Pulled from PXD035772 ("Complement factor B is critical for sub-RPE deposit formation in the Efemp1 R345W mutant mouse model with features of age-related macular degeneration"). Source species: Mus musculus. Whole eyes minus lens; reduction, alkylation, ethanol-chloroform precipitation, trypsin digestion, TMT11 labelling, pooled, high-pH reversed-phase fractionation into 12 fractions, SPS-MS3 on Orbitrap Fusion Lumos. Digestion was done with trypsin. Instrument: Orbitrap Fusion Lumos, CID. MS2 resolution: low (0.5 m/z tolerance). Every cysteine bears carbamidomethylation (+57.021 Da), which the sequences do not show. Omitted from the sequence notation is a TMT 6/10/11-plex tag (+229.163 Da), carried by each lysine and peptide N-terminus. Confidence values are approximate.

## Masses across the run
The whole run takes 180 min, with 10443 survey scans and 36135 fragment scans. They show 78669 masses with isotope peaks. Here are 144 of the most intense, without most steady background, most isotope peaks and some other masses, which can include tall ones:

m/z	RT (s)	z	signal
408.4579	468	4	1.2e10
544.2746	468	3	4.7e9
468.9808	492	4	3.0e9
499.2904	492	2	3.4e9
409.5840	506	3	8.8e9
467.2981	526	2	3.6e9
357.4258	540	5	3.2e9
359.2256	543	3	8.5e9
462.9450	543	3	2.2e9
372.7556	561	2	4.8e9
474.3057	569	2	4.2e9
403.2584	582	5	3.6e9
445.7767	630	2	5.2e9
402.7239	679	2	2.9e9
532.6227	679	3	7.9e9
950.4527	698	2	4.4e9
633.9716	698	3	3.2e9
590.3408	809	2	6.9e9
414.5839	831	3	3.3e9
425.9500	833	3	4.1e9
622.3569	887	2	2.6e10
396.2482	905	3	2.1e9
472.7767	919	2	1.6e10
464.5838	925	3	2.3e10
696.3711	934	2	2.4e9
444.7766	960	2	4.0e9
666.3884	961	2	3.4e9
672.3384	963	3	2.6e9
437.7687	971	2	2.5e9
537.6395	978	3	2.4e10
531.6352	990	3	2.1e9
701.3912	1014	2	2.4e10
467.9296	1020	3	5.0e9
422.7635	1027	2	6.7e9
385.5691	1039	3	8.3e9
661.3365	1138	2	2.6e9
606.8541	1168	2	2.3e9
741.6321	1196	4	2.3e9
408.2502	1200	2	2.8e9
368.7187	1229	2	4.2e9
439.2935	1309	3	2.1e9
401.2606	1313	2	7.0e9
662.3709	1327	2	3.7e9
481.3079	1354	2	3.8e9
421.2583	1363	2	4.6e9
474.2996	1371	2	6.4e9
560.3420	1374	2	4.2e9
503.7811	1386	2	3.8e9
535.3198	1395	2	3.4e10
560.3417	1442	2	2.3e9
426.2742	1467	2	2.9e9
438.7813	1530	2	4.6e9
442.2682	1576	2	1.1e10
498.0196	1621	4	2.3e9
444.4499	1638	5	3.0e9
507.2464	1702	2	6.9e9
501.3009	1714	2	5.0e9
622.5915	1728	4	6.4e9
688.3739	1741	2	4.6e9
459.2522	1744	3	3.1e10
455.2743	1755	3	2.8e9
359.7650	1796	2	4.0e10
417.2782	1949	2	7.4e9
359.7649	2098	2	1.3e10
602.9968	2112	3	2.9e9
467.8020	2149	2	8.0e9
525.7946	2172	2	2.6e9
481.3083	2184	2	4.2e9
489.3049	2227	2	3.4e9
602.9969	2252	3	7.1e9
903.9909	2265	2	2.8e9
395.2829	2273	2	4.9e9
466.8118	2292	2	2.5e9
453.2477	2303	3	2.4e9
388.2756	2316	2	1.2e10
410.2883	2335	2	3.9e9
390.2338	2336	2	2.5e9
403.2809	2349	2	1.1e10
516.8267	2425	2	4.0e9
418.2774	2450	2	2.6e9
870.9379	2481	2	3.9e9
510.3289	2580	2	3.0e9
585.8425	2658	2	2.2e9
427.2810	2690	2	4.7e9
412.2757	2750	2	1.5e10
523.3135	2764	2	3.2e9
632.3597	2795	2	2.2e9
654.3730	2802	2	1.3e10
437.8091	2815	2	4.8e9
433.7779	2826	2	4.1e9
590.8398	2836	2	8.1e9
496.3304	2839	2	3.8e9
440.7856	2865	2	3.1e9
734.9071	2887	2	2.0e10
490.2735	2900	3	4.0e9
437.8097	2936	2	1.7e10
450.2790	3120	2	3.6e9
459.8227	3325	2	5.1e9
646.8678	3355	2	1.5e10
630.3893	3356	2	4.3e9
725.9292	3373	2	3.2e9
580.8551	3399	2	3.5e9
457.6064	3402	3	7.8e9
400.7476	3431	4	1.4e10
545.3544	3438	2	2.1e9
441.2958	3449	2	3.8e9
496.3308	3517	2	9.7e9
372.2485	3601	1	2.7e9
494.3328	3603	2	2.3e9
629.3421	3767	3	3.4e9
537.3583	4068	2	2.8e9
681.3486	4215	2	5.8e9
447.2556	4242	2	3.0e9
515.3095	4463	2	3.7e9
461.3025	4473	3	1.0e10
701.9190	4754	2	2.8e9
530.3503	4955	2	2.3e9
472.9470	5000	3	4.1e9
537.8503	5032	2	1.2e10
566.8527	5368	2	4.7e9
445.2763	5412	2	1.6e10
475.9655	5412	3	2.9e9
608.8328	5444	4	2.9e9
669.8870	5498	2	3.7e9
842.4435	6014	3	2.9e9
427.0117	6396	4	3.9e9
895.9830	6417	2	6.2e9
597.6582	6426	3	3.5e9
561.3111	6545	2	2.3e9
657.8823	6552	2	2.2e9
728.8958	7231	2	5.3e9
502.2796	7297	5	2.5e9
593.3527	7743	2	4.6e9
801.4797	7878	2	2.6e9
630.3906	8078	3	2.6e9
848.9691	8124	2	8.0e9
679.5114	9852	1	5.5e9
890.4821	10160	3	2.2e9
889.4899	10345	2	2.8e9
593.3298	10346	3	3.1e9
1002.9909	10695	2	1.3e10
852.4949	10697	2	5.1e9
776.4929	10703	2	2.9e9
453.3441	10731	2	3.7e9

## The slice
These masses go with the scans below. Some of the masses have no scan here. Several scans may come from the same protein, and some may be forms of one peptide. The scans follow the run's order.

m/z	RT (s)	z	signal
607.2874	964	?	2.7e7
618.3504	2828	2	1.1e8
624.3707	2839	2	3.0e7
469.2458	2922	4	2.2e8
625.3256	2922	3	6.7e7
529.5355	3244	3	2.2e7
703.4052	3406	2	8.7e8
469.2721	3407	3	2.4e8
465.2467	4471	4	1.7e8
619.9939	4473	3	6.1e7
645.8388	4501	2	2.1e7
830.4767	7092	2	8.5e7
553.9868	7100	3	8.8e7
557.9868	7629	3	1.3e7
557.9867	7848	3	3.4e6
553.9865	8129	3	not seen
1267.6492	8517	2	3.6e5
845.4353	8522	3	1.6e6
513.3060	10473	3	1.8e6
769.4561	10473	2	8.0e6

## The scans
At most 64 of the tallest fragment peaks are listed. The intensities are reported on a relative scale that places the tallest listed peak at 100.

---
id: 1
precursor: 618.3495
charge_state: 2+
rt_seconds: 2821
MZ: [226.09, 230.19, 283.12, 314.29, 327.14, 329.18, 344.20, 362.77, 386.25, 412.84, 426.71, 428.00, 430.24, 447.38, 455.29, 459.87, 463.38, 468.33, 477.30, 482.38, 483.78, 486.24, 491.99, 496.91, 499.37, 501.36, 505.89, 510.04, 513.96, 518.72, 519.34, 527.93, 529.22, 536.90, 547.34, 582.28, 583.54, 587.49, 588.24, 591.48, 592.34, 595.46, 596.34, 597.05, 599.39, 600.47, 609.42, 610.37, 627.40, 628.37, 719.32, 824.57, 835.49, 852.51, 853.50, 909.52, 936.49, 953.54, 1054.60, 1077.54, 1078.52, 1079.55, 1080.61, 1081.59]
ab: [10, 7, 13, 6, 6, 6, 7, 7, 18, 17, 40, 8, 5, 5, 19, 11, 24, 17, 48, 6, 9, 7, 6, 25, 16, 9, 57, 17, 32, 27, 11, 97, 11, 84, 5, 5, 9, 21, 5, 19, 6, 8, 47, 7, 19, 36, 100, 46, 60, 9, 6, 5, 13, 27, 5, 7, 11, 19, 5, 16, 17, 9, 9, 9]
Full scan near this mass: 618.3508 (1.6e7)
ID: RLQPQTTY (prob. 0.99)
Protein: Collagen alpha-1(XII) chain (Col12a1, Q60847)
Peak identities:
m/z 283.12: y2+
m/z 362.77: b4++
m/z 386.25: b1+
m/z 426.71: b5++
m/z 477.30: b6++
m/z 482.38: b2-NH3+
m/z 499.37: b2+
m/z 527.93: b7++
m/z 599.39: a3+
m/z 627.40: b3+
m/z 628.37: b3+ iso1
m/z 719.32: y6-H2O+
m/z 824.57: a5+
m/z 835.49: b5-NH3+
m/z 852.51: b5+
m/z 853.50: b5+ iso1
m/z 936.49: b6-NH3+
m/z 953.54: b6+
m/z 1054.60: b7+

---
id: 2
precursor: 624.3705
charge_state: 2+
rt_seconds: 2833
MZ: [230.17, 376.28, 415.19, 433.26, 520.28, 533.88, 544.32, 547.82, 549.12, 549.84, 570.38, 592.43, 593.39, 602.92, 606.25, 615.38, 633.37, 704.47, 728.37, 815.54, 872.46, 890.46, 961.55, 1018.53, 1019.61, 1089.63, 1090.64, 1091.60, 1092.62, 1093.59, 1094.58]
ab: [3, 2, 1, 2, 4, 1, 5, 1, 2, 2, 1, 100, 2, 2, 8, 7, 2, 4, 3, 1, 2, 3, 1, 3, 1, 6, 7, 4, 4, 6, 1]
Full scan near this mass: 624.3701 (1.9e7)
ID: GAGEALSGK (prob. 0.99)
Protein: Collagen alpha-1(XII) chain (Col12a1, Q60847)
Peak identities:
m/z 376.28: y1+
m/z 433.26: y2+
m/z 520.28: y3+
m/z 544.32: b4+
m/z 704.47: y5+
m/z 728.37: b6+
m/z 890.46: y7+

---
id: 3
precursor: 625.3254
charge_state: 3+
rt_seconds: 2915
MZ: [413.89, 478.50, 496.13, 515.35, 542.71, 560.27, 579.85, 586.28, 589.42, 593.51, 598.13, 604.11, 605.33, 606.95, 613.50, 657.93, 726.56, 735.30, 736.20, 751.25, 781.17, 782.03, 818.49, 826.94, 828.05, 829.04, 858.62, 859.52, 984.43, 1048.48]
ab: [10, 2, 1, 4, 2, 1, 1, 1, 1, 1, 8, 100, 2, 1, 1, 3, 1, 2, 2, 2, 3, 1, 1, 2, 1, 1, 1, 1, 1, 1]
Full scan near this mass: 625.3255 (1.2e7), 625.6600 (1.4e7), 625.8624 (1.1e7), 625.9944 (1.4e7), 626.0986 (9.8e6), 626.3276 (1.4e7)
ID: ILRVDEETEHTM(+15.99)R (prob. 0.90)
Protein: Collagen alpha-1(XII) chain (Col12a1, Q60847)
Peak identities:
m/z 413.89: b5++
m/z 478.50: b6++
m/z 657.93: b9++

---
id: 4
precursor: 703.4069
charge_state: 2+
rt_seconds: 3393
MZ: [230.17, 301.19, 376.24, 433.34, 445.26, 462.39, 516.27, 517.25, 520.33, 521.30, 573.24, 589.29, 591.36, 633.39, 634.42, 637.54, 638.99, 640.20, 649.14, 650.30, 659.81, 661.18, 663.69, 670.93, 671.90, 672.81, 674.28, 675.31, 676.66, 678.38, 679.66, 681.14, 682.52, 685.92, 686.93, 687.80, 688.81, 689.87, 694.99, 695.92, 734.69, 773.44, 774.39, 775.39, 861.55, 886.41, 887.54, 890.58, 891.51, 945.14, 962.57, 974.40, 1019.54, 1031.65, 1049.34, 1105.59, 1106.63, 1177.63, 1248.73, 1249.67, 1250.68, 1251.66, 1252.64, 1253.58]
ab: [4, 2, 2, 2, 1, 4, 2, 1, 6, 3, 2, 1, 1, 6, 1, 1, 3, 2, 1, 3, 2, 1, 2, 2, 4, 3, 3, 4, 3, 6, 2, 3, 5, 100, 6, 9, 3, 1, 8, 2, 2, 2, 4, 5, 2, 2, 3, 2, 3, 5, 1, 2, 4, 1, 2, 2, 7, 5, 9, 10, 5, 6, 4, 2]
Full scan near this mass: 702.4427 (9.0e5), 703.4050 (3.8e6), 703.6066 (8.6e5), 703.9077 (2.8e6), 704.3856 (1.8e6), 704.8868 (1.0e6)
Compared with scan 2, the neutral mass is about 158.07 Da heavier. Recurring here: that scan's y1+, y2+, y3+ and y7+. Shifted by that mass: that scan's b6+ to 886.41 (b8+ here).
ID: ASGAGEALSGK (prob. 0.90)
Protein: Collagen alpha-1(XII) chain (Col12a1, Q60847)
Peak identities:
m/z 301.19: b1+
m/z 376.24: y1+
m/z 433.34: y2+
m/z 520.33: y3+
m/z 633.39: y4+
m/z 634.42: y4+ iso1
m/z 886.41: b8+
m/z 890.58: y7+
m/z 1105.59: y10+

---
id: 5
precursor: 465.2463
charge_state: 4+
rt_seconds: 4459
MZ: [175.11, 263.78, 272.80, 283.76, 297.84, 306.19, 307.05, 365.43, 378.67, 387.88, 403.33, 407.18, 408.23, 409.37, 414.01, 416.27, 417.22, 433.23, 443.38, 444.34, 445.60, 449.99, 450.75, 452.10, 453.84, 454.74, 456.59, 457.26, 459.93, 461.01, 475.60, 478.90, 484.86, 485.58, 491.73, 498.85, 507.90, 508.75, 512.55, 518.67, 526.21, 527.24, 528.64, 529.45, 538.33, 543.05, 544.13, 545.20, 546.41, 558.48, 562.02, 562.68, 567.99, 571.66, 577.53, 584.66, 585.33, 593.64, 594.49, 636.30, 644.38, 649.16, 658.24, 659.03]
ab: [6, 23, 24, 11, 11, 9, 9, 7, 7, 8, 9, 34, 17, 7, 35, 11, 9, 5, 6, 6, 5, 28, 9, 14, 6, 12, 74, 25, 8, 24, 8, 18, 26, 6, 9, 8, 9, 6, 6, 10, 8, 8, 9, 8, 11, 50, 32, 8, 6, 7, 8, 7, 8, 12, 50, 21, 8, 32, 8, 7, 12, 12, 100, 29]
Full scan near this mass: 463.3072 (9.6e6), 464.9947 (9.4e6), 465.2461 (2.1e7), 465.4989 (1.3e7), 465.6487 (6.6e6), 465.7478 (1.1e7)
ID: ILRVDEETEHTMR (prob. 0.98)
Protein: Collagen alpha-1(XII) chain (Col12a1, Q60847)
Peak identities:
m/z 175.11: y1+
m/z 272.80: y4++
m/z 306.19: y2+
m/z 387.88: y6++
m/z 407.18: y3+
m/z 414.01: b5++
m/z 452.10: y7++
m/z 461.01: precursor-H2O++++
m/z 526.21: y4-H2O+
m/z 543.05: b7++
m/z 593.64: b8++
m/z 658.24: b9++

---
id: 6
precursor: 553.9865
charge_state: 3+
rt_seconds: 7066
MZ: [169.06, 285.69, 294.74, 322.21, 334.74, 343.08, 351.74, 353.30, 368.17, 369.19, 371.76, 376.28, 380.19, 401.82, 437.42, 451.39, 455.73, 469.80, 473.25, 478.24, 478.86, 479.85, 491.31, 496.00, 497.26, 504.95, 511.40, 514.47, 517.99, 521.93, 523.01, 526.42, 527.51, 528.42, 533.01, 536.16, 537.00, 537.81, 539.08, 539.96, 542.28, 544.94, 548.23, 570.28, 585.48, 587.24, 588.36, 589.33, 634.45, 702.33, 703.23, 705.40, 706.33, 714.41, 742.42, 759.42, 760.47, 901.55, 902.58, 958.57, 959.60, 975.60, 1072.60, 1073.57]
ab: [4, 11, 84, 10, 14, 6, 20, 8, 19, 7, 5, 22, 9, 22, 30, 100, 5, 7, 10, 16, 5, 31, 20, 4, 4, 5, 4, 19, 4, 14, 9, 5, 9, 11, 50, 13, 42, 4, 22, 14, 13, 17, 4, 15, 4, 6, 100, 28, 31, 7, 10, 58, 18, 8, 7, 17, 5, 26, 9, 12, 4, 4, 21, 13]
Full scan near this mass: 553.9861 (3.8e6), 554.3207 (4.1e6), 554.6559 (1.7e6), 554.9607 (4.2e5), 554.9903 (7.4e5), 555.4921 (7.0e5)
ID: ITW(+3.99)APVGNPDK (prob. 0.85)
Protein: Collagen alpha-1(XII) chain (Col12a1, Q60847)
Peak identities:
m/z 294.74: y3++
m/z 351.74: y4++
m/z 376.28: y1+
m/z 380.19: y5++
m/z 401.82: b5++
m/z 451.39: b6++
m/z 473.25: y2-H2O+
m/z 478.24: y7++
m/z 479.85: b7++
m/z 491.31: y2+
m/z 504.95: y8-H2O++
m/z 537.00: b8++
m/z 570.28: y3-H2O+
m/z 585.48: b9++
m/z 588.36: y3+
m/z 589.33: y3+ iso1
m/z 634.45: b3+
m/z 702.33: y4+
m/z 705.40: b4+
m/z 706.33: b4+ iso1
m/z 742.42: y5-NH3+
m/z 759.42: y5+
m/z 760.47: y5+ iso1
m/z 901.55: b6+
m/z 902.58: b6+ iso1
m/z 958.57: b7+
m/z 959.60: b7+ iso1
m/z 1072.60: b8+
m/z 1073.57: b8+ iso1

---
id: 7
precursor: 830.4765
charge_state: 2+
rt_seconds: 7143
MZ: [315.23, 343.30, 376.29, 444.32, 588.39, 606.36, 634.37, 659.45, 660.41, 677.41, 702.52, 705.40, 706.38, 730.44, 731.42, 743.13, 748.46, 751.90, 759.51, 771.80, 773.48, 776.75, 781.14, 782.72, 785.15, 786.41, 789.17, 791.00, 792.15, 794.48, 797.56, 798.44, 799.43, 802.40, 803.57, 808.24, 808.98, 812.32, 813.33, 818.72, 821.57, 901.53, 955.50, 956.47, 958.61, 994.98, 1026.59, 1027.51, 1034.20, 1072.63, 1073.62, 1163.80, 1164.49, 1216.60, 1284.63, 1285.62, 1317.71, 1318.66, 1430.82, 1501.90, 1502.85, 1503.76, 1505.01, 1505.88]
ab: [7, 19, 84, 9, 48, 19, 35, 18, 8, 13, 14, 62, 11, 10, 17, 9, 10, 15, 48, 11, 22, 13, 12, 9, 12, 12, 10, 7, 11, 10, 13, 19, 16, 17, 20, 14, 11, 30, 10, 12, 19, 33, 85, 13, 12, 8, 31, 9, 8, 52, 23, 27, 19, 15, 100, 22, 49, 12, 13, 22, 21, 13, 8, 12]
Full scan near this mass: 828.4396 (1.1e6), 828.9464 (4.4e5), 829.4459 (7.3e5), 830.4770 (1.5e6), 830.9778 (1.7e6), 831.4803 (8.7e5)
The same neutral mass as scan 6, at another charge. Recurring here: that scan's b4+, b6+, b7+, b8+, y1+, y3+, y4+ and y5+.
ID: ITW(+3.99)APVGNPDK (prob. 0.90)
Protein: Collagen alpha-1(XII) chain (Col12a1, Q60847)
Peak identities:
m/z 315.23: a1+
m/z 343.30: b1+
m/z 376.29: y1+
m/z 444.32: b2+
m/z 588.39: y3+
m/z 606.36: a3+
m/z 634.37: b3+
m/z 659.45: y10++
m/z 677.41: a4+
m/z 702.52: y4+
m/z 705.40: b4+
m/z 706.38: b4+ iso1
m/z 759.51: y5+
m/z 802.40: b5+
m/z 821.57: precursor-H2O++
m/z 901.53: b6+
m/z 955.50: y7+
m/z 956.47: y7+ iso1
m/z 958.61: b7+
m/z 1026.59: y8+
m/z 1027.51: y8+ iso1
m/z 1072.63: b8+
m/z 1073.62: b8+ iso1
m/z 1216.60: y9+
m/z 1284.63: b10+
m/z 1285.62: b10+ iso1
m/z 1317.71: y10+
m/z 1318.66: y10+ iso1

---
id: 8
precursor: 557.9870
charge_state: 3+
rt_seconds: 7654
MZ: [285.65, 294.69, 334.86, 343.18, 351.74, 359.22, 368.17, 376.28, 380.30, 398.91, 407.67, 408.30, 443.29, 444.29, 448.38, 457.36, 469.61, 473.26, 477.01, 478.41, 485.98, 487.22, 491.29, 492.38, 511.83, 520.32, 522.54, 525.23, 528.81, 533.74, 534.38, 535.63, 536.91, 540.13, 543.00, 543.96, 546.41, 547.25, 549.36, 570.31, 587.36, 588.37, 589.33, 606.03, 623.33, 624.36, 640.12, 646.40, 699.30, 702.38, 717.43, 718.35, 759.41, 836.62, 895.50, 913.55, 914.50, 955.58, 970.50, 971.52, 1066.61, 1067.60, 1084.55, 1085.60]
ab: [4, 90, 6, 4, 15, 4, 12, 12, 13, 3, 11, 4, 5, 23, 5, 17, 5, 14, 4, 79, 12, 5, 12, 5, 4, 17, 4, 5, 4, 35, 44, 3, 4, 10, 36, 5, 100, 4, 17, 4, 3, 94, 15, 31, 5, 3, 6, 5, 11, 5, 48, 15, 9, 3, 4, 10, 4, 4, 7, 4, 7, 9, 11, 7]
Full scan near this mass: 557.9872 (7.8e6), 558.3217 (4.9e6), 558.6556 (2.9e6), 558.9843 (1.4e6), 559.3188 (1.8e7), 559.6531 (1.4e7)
Relative to scan 7, this peptide measures about 12.00 Da heavier. Recurring here: scan 7's b1+, b2+, y1+, y3+, y4+, y5+ and y7+. Moved by the same mass: scan 7's b3+ to 646.40, b4+ to 717.43, b6+ to 913.55, b7+ to 970.50, b8+ to 1084.55.
ID: ITW(+15.99)APVGNPDK (prob. 0.90)
Protein: Collagen alpha-1(XII) chain (Col12a1, Q60847)
Peak identities:
m/z 294.69: y3++
m/z 343.18: b1+
m/z 351.74: y4++
m/z 376.28: y1+
m/z 380.30: y5++
m/z 407.67: b5++
m/z 444.29: b2+
m/z 457.36: b6++
m/z 473.26: y2-H2O+
m/z 478.41: y7++
m/z 485.98: b7++
m/z 491.29: y2+
m/z 492.38: y2+ iso1
m/z 533.74: b8-H2O++
m/z 543.00: b8++
m/z 570.31: y3-H2O+
m/z 588.37: y3+
m/z 589.33: y3+ iso1
m/z 606.03: y9-H2O++
m/z 646.40: b3+
m/z 702.38: y4+
m/z 717.43: b4+
m/z 718.35: b4+ iso1
m/z 759.41: y5+
m/z 895.50: b6-H2O+
m/z 913.55: b6+
m/z 914.50: b6+ iso1
m/z 955.58: y7+
m/z 970.50: b7+
m/z 971.52: b7+ iso1
m/z 1066.61: b8-H2O+
m/z 1067.60: b8-NH3+
m/z 1084.55: b8+
m/z 1085.60: b8+ iso1

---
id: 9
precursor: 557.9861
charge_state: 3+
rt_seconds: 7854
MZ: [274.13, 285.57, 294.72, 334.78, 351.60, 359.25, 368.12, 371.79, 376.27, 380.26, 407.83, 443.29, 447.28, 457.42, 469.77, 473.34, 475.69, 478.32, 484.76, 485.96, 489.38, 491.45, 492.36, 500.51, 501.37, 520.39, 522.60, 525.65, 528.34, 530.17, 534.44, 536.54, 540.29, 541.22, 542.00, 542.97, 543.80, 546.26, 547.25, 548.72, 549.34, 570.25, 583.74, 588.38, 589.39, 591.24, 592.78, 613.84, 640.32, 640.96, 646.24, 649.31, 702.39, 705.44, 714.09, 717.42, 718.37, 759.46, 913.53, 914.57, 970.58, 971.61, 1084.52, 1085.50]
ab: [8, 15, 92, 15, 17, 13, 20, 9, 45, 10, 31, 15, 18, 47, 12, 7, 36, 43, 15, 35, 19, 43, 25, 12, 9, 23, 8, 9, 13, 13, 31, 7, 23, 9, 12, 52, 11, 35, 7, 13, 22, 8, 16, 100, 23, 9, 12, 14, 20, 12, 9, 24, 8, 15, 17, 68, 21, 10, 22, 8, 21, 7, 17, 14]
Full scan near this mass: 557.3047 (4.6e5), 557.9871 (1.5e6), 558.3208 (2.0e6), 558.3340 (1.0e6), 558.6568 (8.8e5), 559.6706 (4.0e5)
The same precursor as scan 8, but 3 min later. Recurring here: scan 8's y1+, y2+, y3+, y3++, y4+, y5+, y5++ and y7++.
ID: ITW(+15.99)APVGNPDK (prob. 0.70)
Protein: Collagen alpha-1(XII) chain (Col12a1, Q60847), if the peptide is right
Peak identities:
m/z 294.72: y3++
m/z 359.25: y1-NH3+ or b4++
m/z 376.27: y1+
m/z 380.26: y5++
m/z 407.83: b5++
m/z 457.42: b6++
m/z 473.34: y2-H2O+
m/z 478.32: y7++
m/z 485.96: b7++
m/z 491.45: y2+
m/z 542.97: b8++
m/z 588.38: y3+
m/z 589.39: y3+ iso1
m/z 649.31: b10++
m/z 702.39: y4+
m/z 717.42: b4+
m/z 718.37: b4+ iso1
m/z 759.46: y5+
m/z 913.53: b6+
m/z 914.57: b6+ iso1
m/z 970.58: b7+
m/z 971.61: b7+ iso1
m/z 1084.52: b8+
m/z 1085.50: b8+ iso1

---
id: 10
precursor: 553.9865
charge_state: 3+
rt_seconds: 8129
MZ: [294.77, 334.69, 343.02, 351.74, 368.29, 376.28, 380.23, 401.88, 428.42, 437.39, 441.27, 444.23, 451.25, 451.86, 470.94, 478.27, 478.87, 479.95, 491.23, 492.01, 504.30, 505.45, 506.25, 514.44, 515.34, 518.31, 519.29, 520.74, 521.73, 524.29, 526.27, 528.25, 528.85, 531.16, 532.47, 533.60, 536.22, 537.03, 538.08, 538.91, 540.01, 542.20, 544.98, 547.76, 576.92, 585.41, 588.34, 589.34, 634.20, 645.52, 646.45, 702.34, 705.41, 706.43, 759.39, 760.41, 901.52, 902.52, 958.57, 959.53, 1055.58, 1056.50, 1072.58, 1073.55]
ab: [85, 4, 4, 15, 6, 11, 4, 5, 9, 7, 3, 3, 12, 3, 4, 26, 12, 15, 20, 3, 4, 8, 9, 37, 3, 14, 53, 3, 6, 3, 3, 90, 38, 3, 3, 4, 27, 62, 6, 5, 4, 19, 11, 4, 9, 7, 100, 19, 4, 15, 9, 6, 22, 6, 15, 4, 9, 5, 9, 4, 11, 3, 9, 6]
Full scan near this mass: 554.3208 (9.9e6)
The same precursor as scan 6, but 18 min later. Recurring here: that scan's y2+, y3+, y3++, y4+, y4++, y5+, y5++ and y7++.
ID: ITW(+3.99)APVGNPDK (prob. 0.90)
Protein: Collagen alpha-1(XII) chain (Col12a1, Q60847)
Peak identities:
m/z 294.77: y3++
m/z 351.74: y4++
m/z 376.28: y1+
m/z 380.23: y5++
m/z 401.88: b5++
m/z 444.23: b2+
m/z 451.25: b6++
m/z 478.27: y7++
m/z 479.95: b7++
m/z 491.23: y2+
m/z 537.03: b8++
m/z 585.41: b9++
m/z 588.34: y3+
m/z 589.34: y3+ iso1
m/z 702.34: y4+
m/z 705.41: b4+
m/z 706.43: b4+ iso1
m/z 759.39: y5+
m/z 760.41: y5+ iso1
m/z 901.52: b6+
m/z 902.52: b6+ iso1
m/z 958.57: b7+
m/z 959.53: b7+ iso1
m/z 1055.58: b8-NH3+
m/z 1056.50: b8-NH3+ iso1
m/z 1072.58: b8+
m/z 1073.55: b8+ iso1

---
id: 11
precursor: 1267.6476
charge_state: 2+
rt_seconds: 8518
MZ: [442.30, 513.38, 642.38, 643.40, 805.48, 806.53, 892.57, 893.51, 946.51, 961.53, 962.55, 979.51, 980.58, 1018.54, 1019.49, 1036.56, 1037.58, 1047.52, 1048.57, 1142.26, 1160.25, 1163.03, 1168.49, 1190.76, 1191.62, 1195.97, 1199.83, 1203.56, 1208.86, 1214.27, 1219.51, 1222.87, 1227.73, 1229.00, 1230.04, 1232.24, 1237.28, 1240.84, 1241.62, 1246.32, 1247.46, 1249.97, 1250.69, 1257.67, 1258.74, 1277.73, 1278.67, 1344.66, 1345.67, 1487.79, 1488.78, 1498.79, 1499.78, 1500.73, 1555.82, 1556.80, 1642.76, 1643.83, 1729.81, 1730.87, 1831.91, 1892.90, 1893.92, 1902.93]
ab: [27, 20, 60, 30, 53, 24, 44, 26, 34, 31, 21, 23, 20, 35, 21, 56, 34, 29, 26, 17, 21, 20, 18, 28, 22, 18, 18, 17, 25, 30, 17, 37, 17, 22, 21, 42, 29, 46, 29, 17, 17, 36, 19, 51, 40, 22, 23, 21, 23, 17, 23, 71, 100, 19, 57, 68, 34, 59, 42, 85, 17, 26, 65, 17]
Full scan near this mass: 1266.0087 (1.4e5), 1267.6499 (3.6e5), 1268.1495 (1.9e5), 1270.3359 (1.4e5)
ID: VIAEYSSGPGSPLTGNAATEEVR (prob. 0.99)
Protein: Collagen alpha-1(XII) chain (Col12a1, Q60847)
Peak identities:
m/z 442.30: b2+
m/z 513.38: b3+
m/z 642.38: b4+
m/z 643.40: b4+ iso1
m/z 805.48: b5+
m/z 806.53: b5+ iso1
m/z 892.57: b6+
m/z 893.51: b6+ iso1
m/z 946.51: y9+
m/z 961.53: b7-H2O+
m/z 962.55: b7-H2O+ iso1
m/z 979.51: b7+
m/z 1018.54: b8-H2O+
m/z 1019.49: b8-H2O+ iso1
m/z 1036.56: b8+
m/z 1037.58: b8+ iso1
m/z 1047.52: y10+
m/z 1190.76: b10+
m/z 1191.62: b10+ iso1
m/z 1257.67: y12+
m/z 1277.73: b11+
m/z 1344.66: y13+
m/z 1487.79: b13+
m/z 1498.79: y15+
m/z 1555.82: y16+
m/z 1556.80: y16+ iso1
m/z 1642.76: y17+
m/z 1729.81: y18+
m/z 1892.90: y19+

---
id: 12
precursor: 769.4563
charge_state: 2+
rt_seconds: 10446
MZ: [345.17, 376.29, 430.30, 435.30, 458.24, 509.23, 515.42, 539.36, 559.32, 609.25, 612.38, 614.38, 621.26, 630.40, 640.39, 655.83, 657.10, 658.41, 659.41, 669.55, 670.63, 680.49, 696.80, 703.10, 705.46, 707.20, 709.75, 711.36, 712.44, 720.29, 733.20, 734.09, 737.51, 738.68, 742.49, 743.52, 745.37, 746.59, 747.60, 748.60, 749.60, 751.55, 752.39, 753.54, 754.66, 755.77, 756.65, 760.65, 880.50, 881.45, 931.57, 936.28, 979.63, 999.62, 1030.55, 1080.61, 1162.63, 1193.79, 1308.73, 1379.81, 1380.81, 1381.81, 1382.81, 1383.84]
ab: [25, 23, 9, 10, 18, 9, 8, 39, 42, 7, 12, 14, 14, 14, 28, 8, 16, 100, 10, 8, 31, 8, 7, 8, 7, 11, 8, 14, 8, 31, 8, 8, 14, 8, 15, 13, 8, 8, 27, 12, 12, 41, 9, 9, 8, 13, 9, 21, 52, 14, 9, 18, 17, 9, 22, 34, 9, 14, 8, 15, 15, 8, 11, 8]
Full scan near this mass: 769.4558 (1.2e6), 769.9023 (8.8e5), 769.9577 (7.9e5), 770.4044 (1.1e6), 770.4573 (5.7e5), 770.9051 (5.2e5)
ID: DITVLPMYK (prob. 0.99)
Protein: Collagen alpha-1(XII) chain (Col12a1, Q60847)
Peak identities:
m/z 345.17: b1+
m/z 376.29: y1+
m/z 430.30: a2+
m/z 458.24: b2+
m/z 539.36: y2+
m/z 559.32: b3+
m/z 630.40: a4+
m/z 640.39: b4-H2O+
m/z 658.41: b4+
m/z 659.41: b4+ iso1
m/z 753.54: b5-H2O+
m/z 760.65: precursor-H2O++
m/z 880.50: y5+
m/z 881.45: y5+ iso1
m/z 979.63: y6+
m/z 999.62: b7+
m/z 1080.61: y7+
m/z 1162.63: b8+
m/z 1193.79: y8+

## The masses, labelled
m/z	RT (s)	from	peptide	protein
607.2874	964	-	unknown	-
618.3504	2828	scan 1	RLQPQTTY	Col12a1
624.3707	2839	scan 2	GAGEALSGK	Col12a1
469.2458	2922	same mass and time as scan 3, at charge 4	ILRVDEETEHTM(+15.99)R	Col12a1
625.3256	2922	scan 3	ILRVDEETEHTM(+15.99)R	Col12a1
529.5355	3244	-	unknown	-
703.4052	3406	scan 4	ASGAGEALSGK	Col12a1
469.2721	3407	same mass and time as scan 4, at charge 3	ASGAGEALSGK	Col12a1
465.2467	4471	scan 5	ILRVDEETEHTMR	Col12a1
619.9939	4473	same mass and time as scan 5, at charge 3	ILRVDEETEHTMR	Col12a1
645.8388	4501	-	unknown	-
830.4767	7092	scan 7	ITW(+3.99)APVGNPDK	Col12a1
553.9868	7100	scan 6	ITW(+3.99)APVGNPDK	Col12a1
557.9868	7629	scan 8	ITW(+15.99)APVGNPDK	Col12a1
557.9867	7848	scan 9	ITW(+15.99)APVGNPDK (uncertain)	Col12a1, if the peptide is right
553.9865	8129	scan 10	ITW(+3.99)APVGNPDK	Col12a1
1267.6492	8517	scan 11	VIAEYSSGPGSPLTGNAATEEVR	Col12a1
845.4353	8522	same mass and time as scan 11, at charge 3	VIAEYSSGPGSPLTGNAATEEVR	Col12a1
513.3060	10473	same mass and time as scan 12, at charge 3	DITVLPMYK	Col12a1
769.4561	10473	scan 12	DITVLPMYK	Col12a1

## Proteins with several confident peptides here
- Scans 1, 2, 3, 4, 5, 6, 7, 8, 10, 11 and 12: 7 peptides of Collagen alpha-1(XII) chain (Col12a1, Q60847). These scans cover residues 792-814, 888-898, 1001-1013, 1054-1070 and 1687-1697 of its 3120 residues. Scan 9 may belong here too.